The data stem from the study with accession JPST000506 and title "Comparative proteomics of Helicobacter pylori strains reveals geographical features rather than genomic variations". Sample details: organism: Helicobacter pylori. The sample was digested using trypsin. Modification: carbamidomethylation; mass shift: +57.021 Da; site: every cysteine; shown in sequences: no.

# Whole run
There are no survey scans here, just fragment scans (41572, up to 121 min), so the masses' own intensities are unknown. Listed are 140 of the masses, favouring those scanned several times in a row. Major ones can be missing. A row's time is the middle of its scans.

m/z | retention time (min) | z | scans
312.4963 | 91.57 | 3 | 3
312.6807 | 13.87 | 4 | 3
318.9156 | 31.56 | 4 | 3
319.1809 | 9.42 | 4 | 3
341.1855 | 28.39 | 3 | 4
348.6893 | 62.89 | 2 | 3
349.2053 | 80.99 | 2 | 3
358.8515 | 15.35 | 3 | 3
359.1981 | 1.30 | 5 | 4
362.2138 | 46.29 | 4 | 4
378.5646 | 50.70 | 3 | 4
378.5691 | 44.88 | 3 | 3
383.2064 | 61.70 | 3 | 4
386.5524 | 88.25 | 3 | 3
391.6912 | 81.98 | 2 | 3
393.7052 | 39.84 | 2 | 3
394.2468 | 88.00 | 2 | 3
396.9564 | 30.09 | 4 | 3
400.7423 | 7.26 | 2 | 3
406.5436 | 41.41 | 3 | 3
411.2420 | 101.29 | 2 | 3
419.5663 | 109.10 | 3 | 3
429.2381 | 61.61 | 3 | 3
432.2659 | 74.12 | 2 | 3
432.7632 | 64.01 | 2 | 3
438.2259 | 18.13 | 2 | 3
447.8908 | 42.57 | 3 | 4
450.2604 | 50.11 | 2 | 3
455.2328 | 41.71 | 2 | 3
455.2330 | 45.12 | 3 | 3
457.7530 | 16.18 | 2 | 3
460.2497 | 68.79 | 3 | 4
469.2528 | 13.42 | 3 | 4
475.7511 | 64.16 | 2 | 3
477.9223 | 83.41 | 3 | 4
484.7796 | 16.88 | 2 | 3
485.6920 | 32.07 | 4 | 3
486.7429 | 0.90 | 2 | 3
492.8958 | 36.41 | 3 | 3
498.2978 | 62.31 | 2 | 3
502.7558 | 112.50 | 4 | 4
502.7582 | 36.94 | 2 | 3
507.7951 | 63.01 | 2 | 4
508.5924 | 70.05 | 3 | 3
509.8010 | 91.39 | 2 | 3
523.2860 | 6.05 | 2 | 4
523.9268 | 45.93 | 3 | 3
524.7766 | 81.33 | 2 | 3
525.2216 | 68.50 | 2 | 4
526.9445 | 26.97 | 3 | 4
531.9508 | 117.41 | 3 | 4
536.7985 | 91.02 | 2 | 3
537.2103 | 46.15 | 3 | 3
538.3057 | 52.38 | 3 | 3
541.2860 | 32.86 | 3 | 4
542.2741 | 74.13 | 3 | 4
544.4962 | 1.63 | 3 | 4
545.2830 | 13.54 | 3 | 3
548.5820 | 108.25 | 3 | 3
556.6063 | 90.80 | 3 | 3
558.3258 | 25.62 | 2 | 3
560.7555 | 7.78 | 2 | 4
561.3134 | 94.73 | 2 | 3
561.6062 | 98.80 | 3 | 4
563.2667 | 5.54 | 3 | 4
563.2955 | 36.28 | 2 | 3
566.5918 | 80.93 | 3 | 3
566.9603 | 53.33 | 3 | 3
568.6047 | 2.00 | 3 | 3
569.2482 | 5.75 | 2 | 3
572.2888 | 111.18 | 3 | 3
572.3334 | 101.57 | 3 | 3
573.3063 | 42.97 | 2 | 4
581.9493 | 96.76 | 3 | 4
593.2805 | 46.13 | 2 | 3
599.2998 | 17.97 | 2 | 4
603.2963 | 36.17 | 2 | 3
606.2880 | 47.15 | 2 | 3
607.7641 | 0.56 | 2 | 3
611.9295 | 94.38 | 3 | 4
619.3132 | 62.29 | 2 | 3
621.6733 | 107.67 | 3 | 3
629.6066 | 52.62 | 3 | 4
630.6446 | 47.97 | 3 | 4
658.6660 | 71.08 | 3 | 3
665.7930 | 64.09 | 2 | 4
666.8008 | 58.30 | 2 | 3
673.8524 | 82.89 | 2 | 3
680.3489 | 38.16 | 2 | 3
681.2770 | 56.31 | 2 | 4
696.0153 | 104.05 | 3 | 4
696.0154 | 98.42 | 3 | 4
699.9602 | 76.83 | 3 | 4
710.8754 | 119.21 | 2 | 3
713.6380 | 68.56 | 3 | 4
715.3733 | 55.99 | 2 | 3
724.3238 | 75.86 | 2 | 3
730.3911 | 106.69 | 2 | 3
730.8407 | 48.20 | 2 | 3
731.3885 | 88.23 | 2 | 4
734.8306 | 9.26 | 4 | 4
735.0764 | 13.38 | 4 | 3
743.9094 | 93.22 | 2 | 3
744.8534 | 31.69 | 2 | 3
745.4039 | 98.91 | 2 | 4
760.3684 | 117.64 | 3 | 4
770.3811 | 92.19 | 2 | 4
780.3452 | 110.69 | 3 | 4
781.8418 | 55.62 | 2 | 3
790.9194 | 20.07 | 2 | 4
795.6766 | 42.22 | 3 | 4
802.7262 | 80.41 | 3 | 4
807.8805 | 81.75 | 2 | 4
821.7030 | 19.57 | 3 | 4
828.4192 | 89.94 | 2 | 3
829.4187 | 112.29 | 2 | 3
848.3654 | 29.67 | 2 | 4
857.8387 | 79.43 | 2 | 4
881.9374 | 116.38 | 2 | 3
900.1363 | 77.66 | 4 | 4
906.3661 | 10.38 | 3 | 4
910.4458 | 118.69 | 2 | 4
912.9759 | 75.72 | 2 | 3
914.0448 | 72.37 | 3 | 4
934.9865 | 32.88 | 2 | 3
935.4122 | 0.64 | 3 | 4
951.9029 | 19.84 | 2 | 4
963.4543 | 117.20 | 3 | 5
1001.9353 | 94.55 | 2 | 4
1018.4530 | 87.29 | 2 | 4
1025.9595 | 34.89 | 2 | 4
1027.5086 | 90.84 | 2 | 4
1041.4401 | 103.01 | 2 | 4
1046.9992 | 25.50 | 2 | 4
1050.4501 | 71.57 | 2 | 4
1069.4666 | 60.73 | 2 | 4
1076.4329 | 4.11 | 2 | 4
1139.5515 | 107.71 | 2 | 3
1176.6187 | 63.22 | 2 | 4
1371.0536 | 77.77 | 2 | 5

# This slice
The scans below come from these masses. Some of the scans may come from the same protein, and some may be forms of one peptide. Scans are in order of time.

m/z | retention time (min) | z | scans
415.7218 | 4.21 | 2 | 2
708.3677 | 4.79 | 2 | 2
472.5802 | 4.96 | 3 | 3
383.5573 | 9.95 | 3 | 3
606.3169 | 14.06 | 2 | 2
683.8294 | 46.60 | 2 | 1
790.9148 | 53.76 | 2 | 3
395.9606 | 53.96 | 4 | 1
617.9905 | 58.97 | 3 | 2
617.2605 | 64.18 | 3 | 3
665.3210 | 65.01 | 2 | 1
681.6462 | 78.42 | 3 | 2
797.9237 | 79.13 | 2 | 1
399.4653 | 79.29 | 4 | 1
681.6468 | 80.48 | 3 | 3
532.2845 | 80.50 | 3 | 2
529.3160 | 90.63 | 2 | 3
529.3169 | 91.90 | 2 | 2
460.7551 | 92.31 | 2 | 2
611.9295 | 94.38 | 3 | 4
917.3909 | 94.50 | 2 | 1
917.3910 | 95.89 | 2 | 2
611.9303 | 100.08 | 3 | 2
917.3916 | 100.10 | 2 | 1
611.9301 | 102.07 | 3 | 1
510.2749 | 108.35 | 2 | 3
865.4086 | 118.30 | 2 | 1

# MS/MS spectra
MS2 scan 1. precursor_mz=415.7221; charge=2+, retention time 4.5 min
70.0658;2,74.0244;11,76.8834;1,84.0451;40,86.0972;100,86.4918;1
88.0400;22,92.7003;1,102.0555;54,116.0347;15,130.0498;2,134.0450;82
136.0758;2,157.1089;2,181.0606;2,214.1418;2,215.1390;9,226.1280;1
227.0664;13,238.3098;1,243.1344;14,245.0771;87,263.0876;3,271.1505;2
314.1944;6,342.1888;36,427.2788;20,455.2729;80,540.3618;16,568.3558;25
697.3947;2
First choice: RNALLED, confident, 99%
Protein: Urease accessory protein UreG (ureG, Q9ZMZ7)
Annotated peaks:
134.0450: y1
263.0876: y2
271.1505: b2
342.1888: b3
455.2729: b4
568.3558: b5
697.3947: b6
116.0347: y1-18
245.0771: y2-18
314.1944: a3
427.2788: a4
540.3618: a5
215.1390: internal LE-28
243.1344: internal LE
84.0451: Imm-E-18
86.0972: Imm-L/I
88.0400: Imm-D
102.0555: Imm-E

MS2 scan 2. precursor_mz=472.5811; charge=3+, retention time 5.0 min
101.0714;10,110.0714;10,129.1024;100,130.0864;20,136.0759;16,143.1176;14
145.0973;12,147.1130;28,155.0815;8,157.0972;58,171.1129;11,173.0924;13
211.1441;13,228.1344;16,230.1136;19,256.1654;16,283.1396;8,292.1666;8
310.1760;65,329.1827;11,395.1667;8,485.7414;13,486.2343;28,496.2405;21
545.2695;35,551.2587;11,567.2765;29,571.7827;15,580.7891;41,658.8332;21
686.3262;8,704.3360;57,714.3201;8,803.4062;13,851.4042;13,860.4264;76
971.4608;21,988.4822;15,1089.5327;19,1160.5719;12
First choice: VGVATQGVHAGEYK, confident, 99%
Protein: Endopeptidase IV (BB406_07345, A0AAE5U800)
Annotated peaks:
147.1130: y1
310.1760: y2
496.2405: y4
567.2765: y5
704.3360: y6
803.4062: y7
860.4264: y8
988.4822: y9
1089.5327: y10
545.2695: y10^2
1160.5719: y11
580.7891: y11^2
658.8332: y13^2
157.0972: b2
256.1654: b3
130.0864: y1-17
292.1666: y2-18
686.3262: y6-18
971.4608: y9-17
485.7414: y9-18^2
486.2343: y9-17^2
571.7827: y11-18^2
129.1024: a2
143.1176: internal VA-28
145.0973: internal AT-28
155.0815: internal AT-18
171.1129: internal VA
173.0924: internal AT
228.1344: internal GVA
230.1136: internal TQ
329.1827: internal GVAT
395.1667: internal HAGE
101.0714: Imm-Q
110.0714: Imm-H
136.0759: Imm-Y

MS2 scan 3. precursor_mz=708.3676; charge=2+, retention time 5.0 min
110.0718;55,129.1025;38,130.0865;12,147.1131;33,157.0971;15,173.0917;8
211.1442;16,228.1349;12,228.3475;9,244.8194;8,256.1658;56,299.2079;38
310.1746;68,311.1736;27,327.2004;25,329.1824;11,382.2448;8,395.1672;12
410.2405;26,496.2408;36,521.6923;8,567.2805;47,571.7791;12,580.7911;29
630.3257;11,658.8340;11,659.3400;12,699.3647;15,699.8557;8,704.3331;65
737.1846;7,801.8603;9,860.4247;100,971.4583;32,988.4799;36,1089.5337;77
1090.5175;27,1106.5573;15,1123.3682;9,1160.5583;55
The same neutral mass as scan 2, at another charge and at about the same time. Recurring here: that scan's y5, y6, y8, y9, y10, y11, y11^2 and y13^2.
First choice: VGVATQGVHAGEYK, confident, 99%
Protein: Endopeptidase IV (BB406_07345, A0AAE5U800)
Annotated peaks:
147.1131: y1
310.1746: y2
496.2408: y4
567.2805: y5
704.3331: y6
860.4247: y8
988.4799: y9
1089.5337: y10
1160.5583: y11
580.7911: y11^2
630.3257: y12^2
658.8340: y13^2
157.0971: b2
256.1658: b3
327.2004: b4
1106.5573: b12
130.0865: y1-17
971.4583: y9-17
571.7791: y11-18^2
410.2405: b5-18
129.1025: a2
299.2079: a4
699.3647: prec-18^2
699.8557: prec-17^2
173.0917: internal AT
228.1349: internal GVA
329.1824: internal GVAT
395.1672: internal HAGE
110.0718: Imm-H
659.3400: y13^2 M+1

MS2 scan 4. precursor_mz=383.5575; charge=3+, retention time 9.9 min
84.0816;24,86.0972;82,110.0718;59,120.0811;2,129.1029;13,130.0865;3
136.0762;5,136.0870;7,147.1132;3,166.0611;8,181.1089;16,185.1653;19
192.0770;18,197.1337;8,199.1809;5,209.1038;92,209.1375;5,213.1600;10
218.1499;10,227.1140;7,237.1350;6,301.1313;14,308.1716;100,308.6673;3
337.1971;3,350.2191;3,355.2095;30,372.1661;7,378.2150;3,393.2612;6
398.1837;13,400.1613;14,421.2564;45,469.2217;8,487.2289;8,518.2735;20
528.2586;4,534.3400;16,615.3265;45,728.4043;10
First choice: AHVILPYHAK, confident, 99%
Protein: Adenylosuccinate synthetase (purA, P56137)
Annotated peaks:
147.1132: y1
218.1499: y2
355.2095: y3
518.2735: y4
615.3265: y5
728.4043: y6
209.1038: b2
308.1716: b3
421.2564: b4
534.3400: b5
129.1029: y1-18
130.0865: y1-17
337.1971: y3-18
181.1089: a2
393.2612: a4
185.1653: internal VI-28
213.1600: internal VI
237.1350: internal HV
301.1313: internal YH
350.2191: internal HVI
372.1661: internal YHA
398.1837: internal PYH
469.2217: internal PYHA
84.0816: Imm-K-17
86.0972: Imm-L/I
110.0718: Imm-H
136.0762: Imm-Y

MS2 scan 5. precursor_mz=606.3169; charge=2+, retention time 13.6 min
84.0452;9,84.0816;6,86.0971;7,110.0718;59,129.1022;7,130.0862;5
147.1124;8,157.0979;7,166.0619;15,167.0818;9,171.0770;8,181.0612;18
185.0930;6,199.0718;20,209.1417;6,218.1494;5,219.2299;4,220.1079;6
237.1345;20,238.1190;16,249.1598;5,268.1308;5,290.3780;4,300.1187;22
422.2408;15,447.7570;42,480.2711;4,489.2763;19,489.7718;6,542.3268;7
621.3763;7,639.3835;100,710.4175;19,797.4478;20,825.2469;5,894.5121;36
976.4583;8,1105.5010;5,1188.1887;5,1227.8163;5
First choice: ESTPSAPPNLAK, confident, 99%
Protein: a variant or close relative of Endopeptidase IV (BB406_07345, A0AAE5U800)
Annotated peaks:
147.1124: y1
218.1494: y2
542.3268: y5
639.3835: y6
710.4175: y7
797.4478: y8
894.5121: y9
447.7570: y9^2
129.1022: y1-18
130.0862: y1-17
489.2763: y10-18^2
489.7718: y10-17^2
199.0718: b2-18
300.1187: b3-18
976.4583: b10-18
157.0979: internal PS-28
167.0818: internal PS-18
185.0930: internal PS
422.2408: internal PPNL
84.0452: Imm-E-18
84.0816: Imm-K-17
86.0971: Imm-L/I

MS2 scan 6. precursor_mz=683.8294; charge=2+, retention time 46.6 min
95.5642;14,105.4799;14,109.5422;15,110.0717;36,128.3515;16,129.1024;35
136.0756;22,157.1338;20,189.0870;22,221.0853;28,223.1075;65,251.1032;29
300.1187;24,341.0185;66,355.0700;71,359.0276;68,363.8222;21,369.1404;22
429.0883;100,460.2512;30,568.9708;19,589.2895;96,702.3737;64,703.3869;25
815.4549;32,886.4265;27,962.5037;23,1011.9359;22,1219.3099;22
First choice: DTTSM[Oxidation]LIEANQK, probable, 90%
Protein: Adenylosuccinate synthetase (purA, P56137)
Annotated peaks:
460.2512: y4
589.2895: y5
702.3737: y6
815.4549: y7
962.5037: y8
129.1024: y1-18
300.1187: b3-18
189.0870: a2

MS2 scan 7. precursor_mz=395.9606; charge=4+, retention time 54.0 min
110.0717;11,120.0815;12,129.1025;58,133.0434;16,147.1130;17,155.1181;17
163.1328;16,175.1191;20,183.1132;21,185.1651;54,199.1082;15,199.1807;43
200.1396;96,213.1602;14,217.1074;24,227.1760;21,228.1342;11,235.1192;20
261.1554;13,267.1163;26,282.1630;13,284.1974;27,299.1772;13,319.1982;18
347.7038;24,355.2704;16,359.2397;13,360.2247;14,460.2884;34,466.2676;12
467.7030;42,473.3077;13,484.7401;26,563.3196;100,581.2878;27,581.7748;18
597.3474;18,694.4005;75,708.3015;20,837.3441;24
First choice: IIGVETGGCPHTAIR, confident, 99%
Protein: Urease accessory protein UreG (ureG, Q9ZMZ7)
Annotated peaks:
175.1191: y1
359.2397: y3
460.2884: y4
597.3474: y5
299.1772: y5^2
694.4005: y6
347.7038: y6^2
484.7401: y9^2
227.1760: b2
284.1974: b3
199.1807: a2
110.0717: Imm-H
133.0434: Imm-C(cam)

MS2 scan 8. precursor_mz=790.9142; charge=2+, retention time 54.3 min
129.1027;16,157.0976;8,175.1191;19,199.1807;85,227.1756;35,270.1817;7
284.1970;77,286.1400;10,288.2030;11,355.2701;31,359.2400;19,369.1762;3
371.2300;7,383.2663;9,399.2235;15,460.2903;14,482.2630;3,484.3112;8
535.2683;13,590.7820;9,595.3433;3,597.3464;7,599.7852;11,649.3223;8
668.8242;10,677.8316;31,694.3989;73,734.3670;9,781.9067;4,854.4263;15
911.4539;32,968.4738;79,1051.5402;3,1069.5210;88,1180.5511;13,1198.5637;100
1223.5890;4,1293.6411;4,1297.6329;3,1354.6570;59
The same neutral mass as scan 7, at another charge and at about the same time. Shared peaks include scan 7's b2, b3, y1, y3, y4, y5 and y6.
First choice: IIGVETGGCPHTAIR, confident, 99%
Protein: Urease accessory protein UreG (ureG, Q9ZMZ7)
Annotated peaks:
175.1191: y1
288.2030: y2
359.2400: y3
460.2903: y4
597.3464: y5
694.3989: y6
854.4263: y7
911.4539: y8
968.4738: y9
1069.5210: y10
535.2683: y10^2
1198.5637: y11
599.7852: y11^2
1297.6329: y12
649.3223: y12^2
1354.6570: y13
677.8316: y13^2
734.3670: y14^2
227.1756: b2
284.1970: b3
383.2663: b4
1180.5511: y11-18
590.7820: y11-18^2
668.8242: y13-18^2
595.3433: b6-18
199.1807: a2
355.2701: a4
781.9067: prec-18^2
129.1027: internal GV-28
157.0976: internal GV
270.1817: internal IGV
286.1400: internal GVE
399.2235: internal IGVE

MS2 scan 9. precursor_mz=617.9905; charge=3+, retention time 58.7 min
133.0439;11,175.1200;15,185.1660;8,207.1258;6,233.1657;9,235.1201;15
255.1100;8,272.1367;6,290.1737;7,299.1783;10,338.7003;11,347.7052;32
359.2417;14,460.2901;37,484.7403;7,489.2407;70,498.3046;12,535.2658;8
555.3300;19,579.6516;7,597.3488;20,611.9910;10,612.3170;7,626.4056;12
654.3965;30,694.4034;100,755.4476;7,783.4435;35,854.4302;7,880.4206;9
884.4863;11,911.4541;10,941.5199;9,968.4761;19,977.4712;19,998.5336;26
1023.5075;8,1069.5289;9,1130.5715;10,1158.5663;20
Against scan 8, this peptide measures about 271.14 Da heavier. Recurring here: that scan's y4, y5, y6, y7, y8, y9, y10 and y10^2. Moved by the same mass: scan 8's b2 to 498.3046 (b4 here), b3 to 555.3300 (b5 here), b4 to 654.3965 (b6 here).
First choice: DRIIGVETGGCPHTAIR, confident, 99%
Protein: Urease accessory protein UreG (ureG, Q9ZMZ7)
Annotated peaks:
175.1200: y1
359.2417: y3
460.2901: y4
597.3488: y5
299.1783: y5^2
694.4034: y6
347.7052: y6^2
854.4302: y7
911.4541: y8
968.4761: y9
484.7403: y9^2
1069.5289: y10
535.2658: y10^2
579.6516: y16^3
272.1367: b2
498.3046: b4
555.3300: b5
654.3965: b6
783.4435: b7
884.4863: b8
941.5199: b9
998.5336: b10
1158.5663: b11
290.1737: y5-18^2
338.7003: y6-18^2
255.1100: b2-17
626.4056: a6
755.4476: a7
1130.5715: a11
611.9910: prec-18^3
612.3170: prec-17^3
207.1258: internal PH-28
235.1201: internal PH
133.0439: Imm-C(cam)

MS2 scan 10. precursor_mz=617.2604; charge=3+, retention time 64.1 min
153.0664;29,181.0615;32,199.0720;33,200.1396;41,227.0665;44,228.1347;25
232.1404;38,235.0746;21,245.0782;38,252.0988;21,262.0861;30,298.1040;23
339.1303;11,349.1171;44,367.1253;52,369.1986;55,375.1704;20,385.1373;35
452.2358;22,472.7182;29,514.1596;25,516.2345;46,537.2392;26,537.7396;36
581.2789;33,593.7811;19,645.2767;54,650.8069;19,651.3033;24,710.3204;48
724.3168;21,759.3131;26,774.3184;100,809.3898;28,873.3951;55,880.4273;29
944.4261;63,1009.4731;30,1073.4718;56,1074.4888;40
First choice: EDASM[Oxidation]NLEAVEEM[Oxidation]HGR, confident, 99%
Protein: Urease accessory protein UreG (ureG, Q9ZMZ7)
Annotated peaks:
232.1404: y2
369.1986: y3
516.2345: y4
645.2767: y5
774.3184: y6
873.3951: y7
944.4261: y8
472.7182: y8^2
1073.4718: y9
537.2392: y9^2
593.7811: y10^2
650.8069: y11^2
724.3168: y12^2
245.0782: b2
452.2358: y4-64
581.2789: y5-64
710.3204: y6-64
809.3898: y7-64
880.4273: y8-64
1009.4731: y9-64
759.3131: y13-17^2
227.0665: b2-18
298.1040: b3-18
385.1373: b4-18
200.1396: internal NL-28
228.1347: internal NL
235.0746: internal SM[Oxidation]
262.0861: internal M[Oxidation]N
349.1171: internal SM[Oxidation]N
375.1704: internal M[Oxidation]NL
651.3033: y11^2 M+1

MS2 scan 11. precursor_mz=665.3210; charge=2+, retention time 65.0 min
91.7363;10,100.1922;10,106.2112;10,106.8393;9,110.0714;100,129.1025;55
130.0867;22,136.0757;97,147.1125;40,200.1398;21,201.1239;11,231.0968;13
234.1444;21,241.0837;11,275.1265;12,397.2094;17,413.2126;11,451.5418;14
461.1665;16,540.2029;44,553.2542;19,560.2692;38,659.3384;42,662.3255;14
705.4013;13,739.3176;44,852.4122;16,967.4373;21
First choice: KAYDLGENYEK, confident, 98%
Protein: Adenylosuccinate synthetase (purA, P56137)
Annotated peaks:
147.1125: y1
553.2542: y4
739.3176: y6
852.4122: y7
967.4373: y8
200.1398: b2
129.1025: y1-18
130.0867: y1-17
136.0757: Imm-Y

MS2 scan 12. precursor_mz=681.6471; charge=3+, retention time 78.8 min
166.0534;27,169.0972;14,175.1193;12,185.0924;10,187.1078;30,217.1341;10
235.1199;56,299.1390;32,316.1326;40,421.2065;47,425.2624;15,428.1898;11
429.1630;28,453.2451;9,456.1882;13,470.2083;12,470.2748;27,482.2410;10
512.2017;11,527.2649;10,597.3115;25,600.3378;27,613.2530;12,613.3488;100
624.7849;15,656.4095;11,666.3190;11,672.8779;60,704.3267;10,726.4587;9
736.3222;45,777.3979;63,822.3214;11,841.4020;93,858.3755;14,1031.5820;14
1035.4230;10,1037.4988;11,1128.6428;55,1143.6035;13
First choice: VGNGPFPSEDTTPM[Oxidation]GDHLR, probable, 90%
Protein: Adenylosuccinate synthetase (purA, P56137)
Annotated peaks:
175.1193: y1
425.2624: y3
597.3115: y5
841.4020: y7
421.2065: y7^2
736.3222: y13^2
777.3979: y7-64
704.3267: y13-64^2
429.1630: internal PSED

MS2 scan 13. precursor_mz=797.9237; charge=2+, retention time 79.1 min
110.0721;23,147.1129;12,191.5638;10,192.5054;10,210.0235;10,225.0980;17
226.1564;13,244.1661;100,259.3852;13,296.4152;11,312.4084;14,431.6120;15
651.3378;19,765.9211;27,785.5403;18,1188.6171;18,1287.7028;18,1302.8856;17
First choice: HSLHLM[Oxidation]PSGVLYPK, probable, 90%
Protein: Adenylosuccinate synthetase (purA, P56137)
Annotated peaks:
147.1129: y1
244.1661: y2
225.0980: b2
1188.6171: b11
226.1564: y2-18
765.9211: prec-64^2
110.0721: Imm-H

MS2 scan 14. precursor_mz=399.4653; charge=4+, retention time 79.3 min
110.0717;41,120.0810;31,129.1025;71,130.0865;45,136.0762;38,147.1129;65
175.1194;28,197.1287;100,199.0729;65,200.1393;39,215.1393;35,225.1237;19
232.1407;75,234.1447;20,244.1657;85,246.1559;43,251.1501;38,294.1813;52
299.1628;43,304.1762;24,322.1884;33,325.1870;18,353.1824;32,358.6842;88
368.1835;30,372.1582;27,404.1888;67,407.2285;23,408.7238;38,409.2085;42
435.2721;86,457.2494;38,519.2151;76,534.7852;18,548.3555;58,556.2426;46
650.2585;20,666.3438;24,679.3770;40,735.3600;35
First choice: HSLHLM[Oxidation]PSGVLYPK, probable, 90%
Protein: Adenylosuccinate synthetase (purA, P56137)
Annotated peaks:
147.1129: y1
244.1657: y2
407.2285: y3
735.3600: b6
368.1835: b6^2
129.1025: y1-18
130.0865: y1-17
110.0717: Imm-H
136.0762: Imm-Y

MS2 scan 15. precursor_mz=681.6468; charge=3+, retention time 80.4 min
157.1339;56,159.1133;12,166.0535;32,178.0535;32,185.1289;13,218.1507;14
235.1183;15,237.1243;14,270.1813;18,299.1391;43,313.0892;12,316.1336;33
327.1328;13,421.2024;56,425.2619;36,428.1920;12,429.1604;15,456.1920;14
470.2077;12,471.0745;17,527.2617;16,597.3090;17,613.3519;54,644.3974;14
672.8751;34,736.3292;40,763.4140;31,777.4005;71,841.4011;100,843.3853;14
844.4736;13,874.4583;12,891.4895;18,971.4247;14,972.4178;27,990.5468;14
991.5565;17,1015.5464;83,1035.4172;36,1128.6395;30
Same precursor as scan 12, but 2 min later. The peaks in common include that scan's y3, y5, y7, y7^2 and y13^2.
First choice: VGNGPFPSEDTTPM[Oxidation]GDHLR, probable, 90%
Protein: Adenylosuccinate synthetase (purA, P56137)
Annotated peaks:
425.2619: y3
597.3090: y5
841.4011: y7
421.2024: y7^2
736.3292: y13^2
972.4178: y18^2
777.4005: y7-64
429.1604: internal PSED

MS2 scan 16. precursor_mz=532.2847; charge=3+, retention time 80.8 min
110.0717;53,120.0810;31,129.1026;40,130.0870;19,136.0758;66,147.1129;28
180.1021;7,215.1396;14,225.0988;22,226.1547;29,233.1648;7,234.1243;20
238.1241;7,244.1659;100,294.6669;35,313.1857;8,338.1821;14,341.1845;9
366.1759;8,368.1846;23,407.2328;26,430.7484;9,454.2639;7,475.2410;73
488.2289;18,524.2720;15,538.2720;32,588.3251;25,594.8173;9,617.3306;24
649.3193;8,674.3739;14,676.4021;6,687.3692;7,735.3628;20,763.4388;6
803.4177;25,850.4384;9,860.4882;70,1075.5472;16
Same neutral mass as scan 14, at another charge. Shared peaks include scan 14's b6, b6^2, y1, y2 and y3.
First choice: HSLHLM[Oxidation]PSGVLYPK, confident, 99%
Protein: Adenylosuccinate synthetase (purA, P56137)
Annotated peaks:
147.1129: y1
244.1659: y2
407.2328: y3
676.4021: y6
763.4388: y7
860.4882: y8
430.7484: y8^2
225.0988: b2
338.1821: b3
475.2410: b4
238.1241: b4^2
588.3251: b5
294.6669: b5^2
735.3628: b6
368.1846: b6^2
1075.5472: b10
538.2720: b10^2
594.8173: b11^2
129.1026: y1-18
130.0870: y1-17
226.1547: y2-18
341.1845: internal PSGV
454.2639: internal PSGVL
617.3306: internal PSGVLY
110.0717: Imm-H
136.0758: Imm-Y

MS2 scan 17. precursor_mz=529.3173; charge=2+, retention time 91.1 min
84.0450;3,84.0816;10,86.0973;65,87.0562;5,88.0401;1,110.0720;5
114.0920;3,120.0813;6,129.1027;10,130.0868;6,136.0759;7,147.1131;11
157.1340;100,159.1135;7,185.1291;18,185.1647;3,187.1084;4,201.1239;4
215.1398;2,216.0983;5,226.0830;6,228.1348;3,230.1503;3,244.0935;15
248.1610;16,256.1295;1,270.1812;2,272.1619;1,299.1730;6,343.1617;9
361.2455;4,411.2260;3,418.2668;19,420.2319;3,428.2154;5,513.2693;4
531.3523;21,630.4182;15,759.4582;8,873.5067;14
First choice: AINEVIGITK, confident, 99%
Protein: Adenylosuccinate synthetase (purA, P56137)
Annotated peaks:
147.1131: y1
248.1610: y2
361.2455: y3
418.2668: y4
531.3523: y5
630.4182: y6
759.4582: y7
873.5067: y8
185.1291: b2
299.1730: b3
428.2154: b4
129.1027: y1-18
130.0868: y1-17
230.1503: y2-18
157.1340: a2
215.1398: internal IT
216.0983: internal NE-28
226.0830: internal NE-18
228.1348: internal IN
244.0935: internal NE
270.1812: internal VIG
272.1619: internal GIT
343.1617: internal NEV
84.0450: Imm-E-18
84.0816: Imm-K-17
86.0973: Imm-L/I
87.0562: Imm-N

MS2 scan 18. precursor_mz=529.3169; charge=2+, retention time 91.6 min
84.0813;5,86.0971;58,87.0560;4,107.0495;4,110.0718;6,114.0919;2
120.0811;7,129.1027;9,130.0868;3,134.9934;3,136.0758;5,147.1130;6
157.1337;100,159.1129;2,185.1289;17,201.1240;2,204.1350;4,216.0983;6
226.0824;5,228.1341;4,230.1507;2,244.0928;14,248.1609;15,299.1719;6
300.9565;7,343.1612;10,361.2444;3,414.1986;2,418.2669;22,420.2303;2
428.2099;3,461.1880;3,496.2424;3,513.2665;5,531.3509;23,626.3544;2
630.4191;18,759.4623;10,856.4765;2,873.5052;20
Same precursor as scan 17. Shared peaks include scan 17's y1, y2, y3, y4, y5, y6, y7 and y8.
First choice: AINEVIGITK, confident, 99%
Protein: Adenylosuccinate synthetase (purA, P56137)
Annotated peaks:
147.1130: y1
248.1609: y2
361.2444: y3
418.2669: y4
531.3509: y5
630.4191: y6
759.4623: y7
873.5052: y8
185.1289: b2
299.1719: b3
428.2099: b4
129.1027: y1-18
130.0868: y1-17
230.1507: y2-18
856.4765: y8-17
157.1337: a2
216.0983: internal NE-28
226.0824: internal NE-18
228.1341: internal IN
244.0928: internal NE
343.1612: internal NEV
84.0813: Imm-K-17
86.0971: Imm-L/I
87.0560: Imm-N

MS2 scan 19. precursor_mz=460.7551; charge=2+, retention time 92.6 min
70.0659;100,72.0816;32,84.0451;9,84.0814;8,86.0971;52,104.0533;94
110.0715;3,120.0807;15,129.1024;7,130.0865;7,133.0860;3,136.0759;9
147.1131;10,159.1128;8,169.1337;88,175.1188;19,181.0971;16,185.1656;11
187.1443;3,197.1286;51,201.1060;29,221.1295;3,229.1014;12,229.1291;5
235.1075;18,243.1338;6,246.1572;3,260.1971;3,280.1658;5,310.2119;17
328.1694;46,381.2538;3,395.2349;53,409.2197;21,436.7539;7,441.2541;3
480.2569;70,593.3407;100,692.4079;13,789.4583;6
First choice: MPVLAYAR, confident, 99%
Protein: Endopeptidase IV (BB406_07345, A0AAE5U800)
Annotated peaks:
175.1188: y1
246.1572: y2
409.2197: y3
480.2569: y4
593.3407: y5
692.4079: y6
789.4583: y7
395.2349: y7^2
229.1014: b2
328.1694: b3
441.2541: b4
229.1291: y2-17
201.1060: a2
169.1337: internal PV-28
197.1286: internal PV
235.1075: internal AY
310.2119: internal PVL
70.0659: Imm-P
72.0816: Imm-V
86.0971: Imm-L/I
104.0533: Imm-M
136.0759: Imm-Y

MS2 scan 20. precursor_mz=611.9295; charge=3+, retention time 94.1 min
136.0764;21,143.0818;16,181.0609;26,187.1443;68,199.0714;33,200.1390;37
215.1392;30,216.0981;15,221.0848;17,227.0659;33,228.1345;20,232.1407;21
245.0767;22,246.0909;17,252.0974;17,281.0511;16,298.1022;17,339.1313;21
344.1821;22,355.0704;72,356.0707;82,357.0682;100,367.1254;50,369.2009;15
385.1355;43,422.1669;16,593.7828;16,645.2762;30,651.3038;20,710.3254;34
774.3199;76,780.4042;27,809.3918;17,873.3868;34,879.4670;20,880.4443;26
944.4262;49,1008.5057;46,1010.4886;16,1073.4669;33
Relative to scan 10, the neutral mass is about 15.99 Da lighter. Shared peaks include scan 10's y2, y3, y5, y6, y7, y8, y9 and y10^2.
First choice: EDASMNLEAVEEM[Oxidation]HGR, confident, 99%
Protein: Urease accessory protein UreG (ureG, Q9ZMZ7)
Annotated peaks:
232.1407: y2
369.2009: y3
645.2762: y5
774.3199: y6
873.3868: y7
944.4262: y8
1073.4669: y9
593.7828: y10^2
245.0767: b2
710.3254: y6-64
809.3918: y7-64
227.0659: b2-18
298.1022: b3-18
385.1355: b4-18

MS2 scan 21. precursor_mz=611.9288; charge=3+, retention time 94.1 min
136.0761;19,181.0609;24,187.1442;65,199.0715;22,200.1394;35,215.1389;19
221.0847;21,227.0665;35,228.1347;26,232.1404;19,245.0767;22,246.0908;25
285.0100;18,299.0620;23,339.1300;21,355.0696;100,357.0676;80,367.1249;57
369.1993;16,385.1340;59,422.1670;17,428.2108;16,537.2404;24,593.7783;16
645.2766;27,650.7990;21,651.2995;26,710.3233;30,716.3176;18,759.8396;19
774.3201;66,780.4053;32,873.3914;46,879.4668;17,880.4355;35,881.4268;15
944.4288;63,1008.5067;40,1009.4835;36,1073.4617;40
Same precursor as scan 20 and at about the same time. Recurring here: scan 20's y2, y3, y5, y6, y7, y8, y9 and y10^2.
First choice: EDASMNLEAVEEM[Oxidation]HGR, confident, 99%
Protein: Urease accessory protein UreG (ureG, Q9ZMZ7)
Annotated peaks:
232.1404: y2
369.1993: y3
645.2766: y5
774.3201: y6
873.3914: y7
944.4288: y8
1073.4617: y9
537.2404: y9^2
593.7783: y10^2
650.7990: y11^2
716.3176: y12^2
759.8396: y13^2
245.0767: b2
710.3233: y6-64
227.0665: b2-18
385.1340: b4-18
428.2108: internal NLEA
651.2995: y11^2 M+1

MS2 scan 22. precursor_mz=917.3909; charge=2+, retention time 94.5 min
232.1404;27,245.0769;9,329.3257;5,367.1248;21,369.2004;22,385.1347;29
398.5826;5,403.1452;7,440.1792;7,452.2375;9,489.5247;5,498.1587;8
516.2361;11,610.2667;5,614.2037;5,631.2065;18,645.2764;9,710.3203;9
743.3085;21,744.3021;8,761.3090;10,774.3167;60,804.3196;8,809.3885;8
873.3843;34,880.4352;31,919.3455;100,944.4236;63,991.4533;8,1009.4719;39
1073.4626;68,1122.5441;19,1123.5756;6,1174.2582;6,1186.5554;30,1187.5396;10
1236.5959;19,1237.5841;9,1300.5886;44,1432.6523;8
Same neutral mass as scan 20, in a different charge state and at about the same time. Recurring here: scan 20's b2, y2, y3, y5, y6, y7, y8 and y9.
First choice: EDASMNLEAVEEM[Oxidation]HGR, confident, 99%
Protein: Urease accessory protein UreG (ureG, Q9ZMZ7)
Annotated peaks:
232.1404: y2
369.2004: y3
516.2361: y4
645.2764: y5
774.3167: y6
873.3843: y7
944.4236: y8
1073.4626: y9
1186.5554: y10
1300.5886: y11
245.0769: b2
403.1452: b4
761.3090: b7
452.2375: y4-64
710.3203: y6-64
809.3885: y7-64
1009.4719: y9-64
1236.5959: y11-64
385.1347: b4-18
631.2065: b6-17
743.3085: b7-18

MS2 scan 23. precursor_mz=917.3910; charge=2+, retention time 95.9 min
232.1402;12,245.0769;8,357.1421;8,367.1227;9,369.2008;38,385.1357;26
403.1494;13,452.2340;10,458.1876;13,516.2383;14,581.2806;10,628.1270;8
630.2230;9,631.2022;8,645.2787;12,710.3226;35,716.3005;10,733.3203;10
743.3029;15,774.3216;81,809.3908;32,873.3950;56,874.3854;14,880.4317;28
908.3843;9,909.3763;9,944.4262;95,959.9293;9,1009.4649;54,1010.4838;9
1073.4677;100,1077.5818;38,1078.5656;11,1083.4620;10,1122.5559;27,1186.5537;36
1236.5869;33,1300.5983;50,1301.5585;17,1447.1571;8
The same precursor as scan 22. Shared peaks include scan 22's y4, y5, y6, y7, y8, y9, y10 and y11.
First choice: EDASMNLEAVEEM[Oxidation]HGR, confident, 99%
Protein: Urease accessory protein UreG (ureG, Q9ZMZ7)
Annotated peaks:
232.1402: y2
369.2008: y3
516.2383: y4
645.2787: y5
774.3216: y6
873.3950: y7
944.4262: y8
1073.4677: y9
1186.5537: y10
1300.5983: y11
245.0769: b2
403.1494: b4
452.2340: y4-64
581.2806: y5-64
710.3226: y6-64
809.3908: y7-64
880.4317: y8-64
1009.4649: y9-64
1122.5559: y10-64
385.1357: b4-18
630.2230: b6-18
631.2022: b6-17
743.3029: b7-18
908.3843: prec-18^2

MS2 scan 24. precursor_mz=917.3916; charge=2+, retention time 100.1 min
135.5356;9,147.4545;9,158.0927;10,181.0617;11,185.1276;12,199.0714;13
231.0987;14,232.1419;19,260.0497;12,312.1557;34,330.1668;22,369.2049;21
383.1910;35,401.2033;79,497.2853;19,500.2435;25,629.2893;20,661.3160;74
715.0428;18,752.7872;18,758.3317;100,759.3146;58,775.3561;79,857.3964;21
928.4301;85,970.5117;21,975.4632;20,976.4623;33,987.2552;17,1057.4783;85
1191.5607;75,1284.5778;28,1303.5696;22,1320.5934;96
Relative to scan 10, the neutral mass is about 15.99 Da lighter. Recurring here: scan 10's y2 and y3. Shifted by that mass: scan 10's y4 to 500.2435, y5 to 629.2893, y6 to 758.3317, y7 to 857.3964, y8 to 928.4301.
First choice: EDASM[Oxidation]NLEAVEEMHGR, confident, 99%
Protein: Urease accessory protein UreG (ureG, Q9ZMZ7)
Annotated peaks:
232.1419: y2
369.2049: y3
500.2435: y4
629.2893: y5
758.3317: y6
857.3964: y7
928.4301: y8
1057.4783: y9
158.0927: y1-17
759.3146: b7-18
Likely co-fragmented peptide: ESIAIESESINPESSNK/2 at m/z 917.44, with b3 330.1668, b4 401.2033, y6 661.3160, y11 1191.5607, y12 1320.5934

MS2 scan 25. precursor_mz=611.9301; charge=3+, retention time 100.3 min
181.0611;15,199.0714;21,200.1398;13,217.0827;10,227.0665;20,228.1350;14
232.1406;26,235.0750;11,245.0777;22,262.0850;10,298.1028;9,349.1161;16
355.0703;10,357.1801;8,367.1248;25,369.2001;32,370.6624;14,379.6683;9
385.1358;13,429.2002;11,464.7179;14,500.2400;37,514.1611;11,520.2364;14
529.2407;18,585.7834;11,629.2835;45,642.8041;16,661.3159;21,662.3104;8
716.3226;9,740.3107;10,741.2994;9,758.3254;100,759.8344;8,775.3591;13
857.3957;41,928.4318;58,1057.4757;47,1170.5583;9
The same neutral mass as scan 24, at another charge and at about the same time. Recurring here: that scan's y2, y3, y4, y5, y6, y7, y8 and y9.
First choice: EDASM[Oxidation]NLEAVEEMHGR, confident, 99%
Protein: Urease accessory protein UreG (ureG, Q9ZMZ7)
Annotated peaks:
232.1406: y2
369.2001: y3
500.2400: y4
629.2835: y5
758.3254: y6
379.6683: y6^2
857.3957: y7
429.2002: y7^2
928.4318: y8
464.7179: y8^2
1057.4757: y9
529.2407: y9^2
1170.5583: y10
585.7834: y10^2
642.8041: y11^2
716.3226: y12^2
759.8344: y13^2
245.0777: b2
740.3107: y6-18
741.2994: y6-17
370.6624: y6-18^2
520.2364: y9-18^2
227.0665: b2-18
298.1028: b3-18
385.1358: b4-18
217.0827: a2
200.1398: internal NL-28
228.1350: internal NL
235.0750: internal SM[Oxidation]
262.0850: internal M[Oxidation]N
349.1161: internal SM[Oxidation]N
357.1801: internal NLE

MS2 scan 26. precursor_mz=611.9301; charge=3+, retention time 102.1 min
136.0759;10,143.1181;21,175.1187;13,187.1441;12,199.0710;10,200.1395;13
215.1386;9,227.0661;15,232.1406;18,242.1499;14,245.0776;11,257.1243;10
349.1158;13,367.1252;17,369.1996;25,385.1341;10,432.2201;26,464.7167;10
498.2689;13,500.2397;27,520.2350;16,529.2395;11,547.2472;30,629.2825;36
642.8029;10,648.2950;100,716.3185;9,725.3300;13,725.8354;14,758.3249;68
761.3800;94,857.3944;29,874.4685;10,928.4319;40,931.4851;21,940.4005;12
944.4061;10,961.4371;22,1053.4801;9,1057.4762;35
The same precursor as scan 25, but 2 min later. The peaks in common include scan 25's y6, y7, y8, y8^2, y9, y9^2, y11^2 and y12^2.
First choice: EDASM[Oxidation]NLEAVEEMHGR, confident, 99%
Protein: Urease accessory protein UreG (ureG, Q9ZMZ7)
Annotated peaks:
175.1187: y1
232.1406: y2
369.1996: y3
500.2397: y4
629.2825: y5
758.3249: y6
857.3944: y7
928.4319: y8
464.7167: y8^2
1057.4762: y9
529.2395: y9^2
642.8029: y11^2
716.3185: y12^2
245.0776: b2
520.2350: y9-18^2
227.0661: b2-18
385.1341: b4-18
349.1158: internal SM[Oxidation]N
Likely co-fragmented peptide: IQQQYDQGLLTDQER/3 at m/z 612.30, with b2 242.1499, y3 432.2201, b4 498.2689, y4 547.2472, y5 648.2950, y6 761.3800, y7 874.4685, y8 931.4851, b8 961.4371

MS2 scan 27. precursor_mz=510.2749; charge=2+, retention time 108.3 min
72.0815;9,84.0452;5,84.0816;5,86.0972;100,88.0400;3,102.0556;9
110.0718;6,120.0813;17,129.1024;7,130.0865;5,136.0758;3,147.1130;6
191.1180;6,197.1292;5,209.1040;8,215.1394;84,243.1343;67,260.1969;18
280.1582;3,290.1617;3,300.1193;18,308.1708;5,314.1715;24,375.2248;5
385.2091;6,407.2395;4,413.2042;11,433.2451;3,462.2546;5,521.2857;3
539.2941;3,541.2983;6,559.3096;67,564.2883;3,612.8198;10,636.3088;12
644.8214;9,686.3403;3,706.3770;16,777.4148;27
First choice: LEAFPSDLK, confident, 99%
Protein: a variant or close relative of Adenylosuccinate synthetase (purA, P56137)
Annotated peaks:
147.1130: y1
260.1969: y2
375.2248: y3
462.2546: y4
559.3096: y5
280.1582: y5^2
706.3770: y6
777.4148: y7
243.1343: b2
314.1715: b3
129.1024: y1-18
130.0865: y1-17
541.2983: y5-18
215.1394: a2
300.1193: internal PSD
413.2042: internal PSDL
84.0452: Imm-E-18
84.0816: Imm-K-17
86.0972: Imm-L/I
88.0400: Imm-D
102.0556: Imm-E
120.0813: Imm-F

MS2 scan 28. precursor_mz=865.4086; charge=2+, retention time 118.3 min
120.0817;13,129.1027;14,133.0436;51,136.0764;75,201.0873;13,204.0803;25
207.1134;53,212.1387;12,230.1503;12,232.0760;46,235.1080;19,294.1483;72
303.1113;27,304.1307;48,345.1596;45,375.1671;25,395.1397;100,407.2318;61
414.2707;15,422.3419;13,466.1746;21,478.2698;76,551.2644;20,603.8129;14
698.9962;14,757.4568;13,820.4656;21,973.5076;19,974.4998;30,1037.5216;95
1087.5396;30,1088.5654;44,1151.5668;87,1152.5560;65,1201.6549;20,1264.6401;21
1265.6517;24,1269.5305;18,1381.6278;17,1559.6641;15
First choice: YACALNGCTQLALM[Oxidation]K, confident, 99%
Protein: Adenylosuccinate synthetase (purA, P56137)
Annotated peaks:
294.1483: y2
407.2318: y3
478.2698: y4
820.4656: y7
1037.5216: y9
1151.5668: y10
1264.6401: y11
235.1080: b2
395.1397: b3
466.1746: b4
129.1027: y1-18
230.1503: y2-64
414.2707: y4-64
207.1134: a2
204.0803: internal AC-28
232.0760: internal AC
303.1113: internal ACA
345.1596: internal CAL
133.0436: Imm-C(cam)
136.0764: Imm-Y
1265.6517: y11 M+1

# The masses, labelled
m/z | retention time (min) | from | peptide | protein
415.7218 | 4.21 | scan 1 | RNALLED | ureG
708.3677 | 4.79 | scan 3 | VGVATQGVHAGEYK | Endopeptidase IV (A0AAE5U800)
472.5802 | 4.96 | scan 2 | VGVATQGVHAGEYK | Endopeptidase IV (A0AAE5U800)
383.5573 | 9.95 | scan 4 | AHVILPYHAK | purA
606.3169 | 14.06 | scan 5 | ESTPSAPPNLAK | a variant or close relative of Endopeptidase IV (A0AAE5U800)
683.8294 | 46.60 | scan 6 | DTTSM[Oxidation]LIEANQK | purA
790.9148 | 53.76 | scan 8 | IIGVETGGCPHTAIR | ureG
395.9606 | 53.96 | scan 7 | IIGVETGGCPHTAIR | ureG
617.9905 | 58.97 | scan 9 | DRIIGVETGGCPHTAIR | ureG
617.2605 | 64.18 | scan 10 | EDASM[Oxidation]NLEAVEEM[Oxidation]HGR | ureG
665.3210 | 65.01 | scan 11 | KAYDLGENYEK | purA
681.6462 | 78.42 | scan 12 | VGNGPFPSEDTTPM[Oxidation]GDHLR | purA
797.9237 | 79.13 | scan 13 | HSLHLM[Oxidation]PSGVLYPK | purA
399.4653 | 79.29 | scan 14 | HSLHLM[Oxidation]PSGVLYPK | purA
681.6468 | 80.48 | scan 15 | VGNGPFPSEDTTPM[Oxidation]GDHLR | purA
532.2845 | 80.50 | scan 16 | HSLHLM[Oxidation]PSGVLYPK | purA
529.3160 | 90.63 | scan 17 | AINEVIGITK | purA
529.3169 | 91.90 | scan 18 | AINEVIGITK | purA
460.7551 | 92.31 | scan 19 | MPVLAYAR | Endopeptidase IV (A0AAE5U800)
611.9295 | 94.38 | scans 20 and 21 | EDASMNLEAVEEM[Oxidation]HGR | ureG
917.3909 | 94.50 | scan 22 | EDASMNLEAVEEM[Oxidation]HGR | ureG
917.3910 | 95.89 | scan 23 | EDASMNLEAVEEM[Oxidation]HGR | ureG
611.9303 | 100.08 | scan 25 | EDASM[Oxidation]NLEAVEEMHGR | ureG
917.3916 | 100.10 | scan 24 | EDASM[Oxidation]NLEAVEEMHGR | ureG
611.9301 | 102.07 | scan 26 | EDASM[Oxidation]NLEAVEEMHGR | ureG
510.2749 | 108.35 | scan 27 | LEAFPSDLK | a variant or close relative of purA
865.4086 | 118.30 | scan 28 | YACALNGCTQLALM[Oxidation]K | purA

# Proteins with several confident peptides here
- Scans 1, 7, 8, 9, 10, 20, 21, 22, 23, 24, 25 and 26: 4 peptides of Urease accessory protein UreG (ureG, Q9ZMZ7). These scans cover residues 56-88 and 193-199 of its 199 residues.
- Scans 2, 3, 5 and 19: 3 peptides of Endopeptidase IV (BB406_07345, A0AAE5U800) or of its close relatives.
- Scans 4, 6, 11, 12, 13, 14, 15, 16, 17, 18, 27 and 28: 8 peptides of Adenylosuccinate synthetase (purA, P56137) or of its close relatives.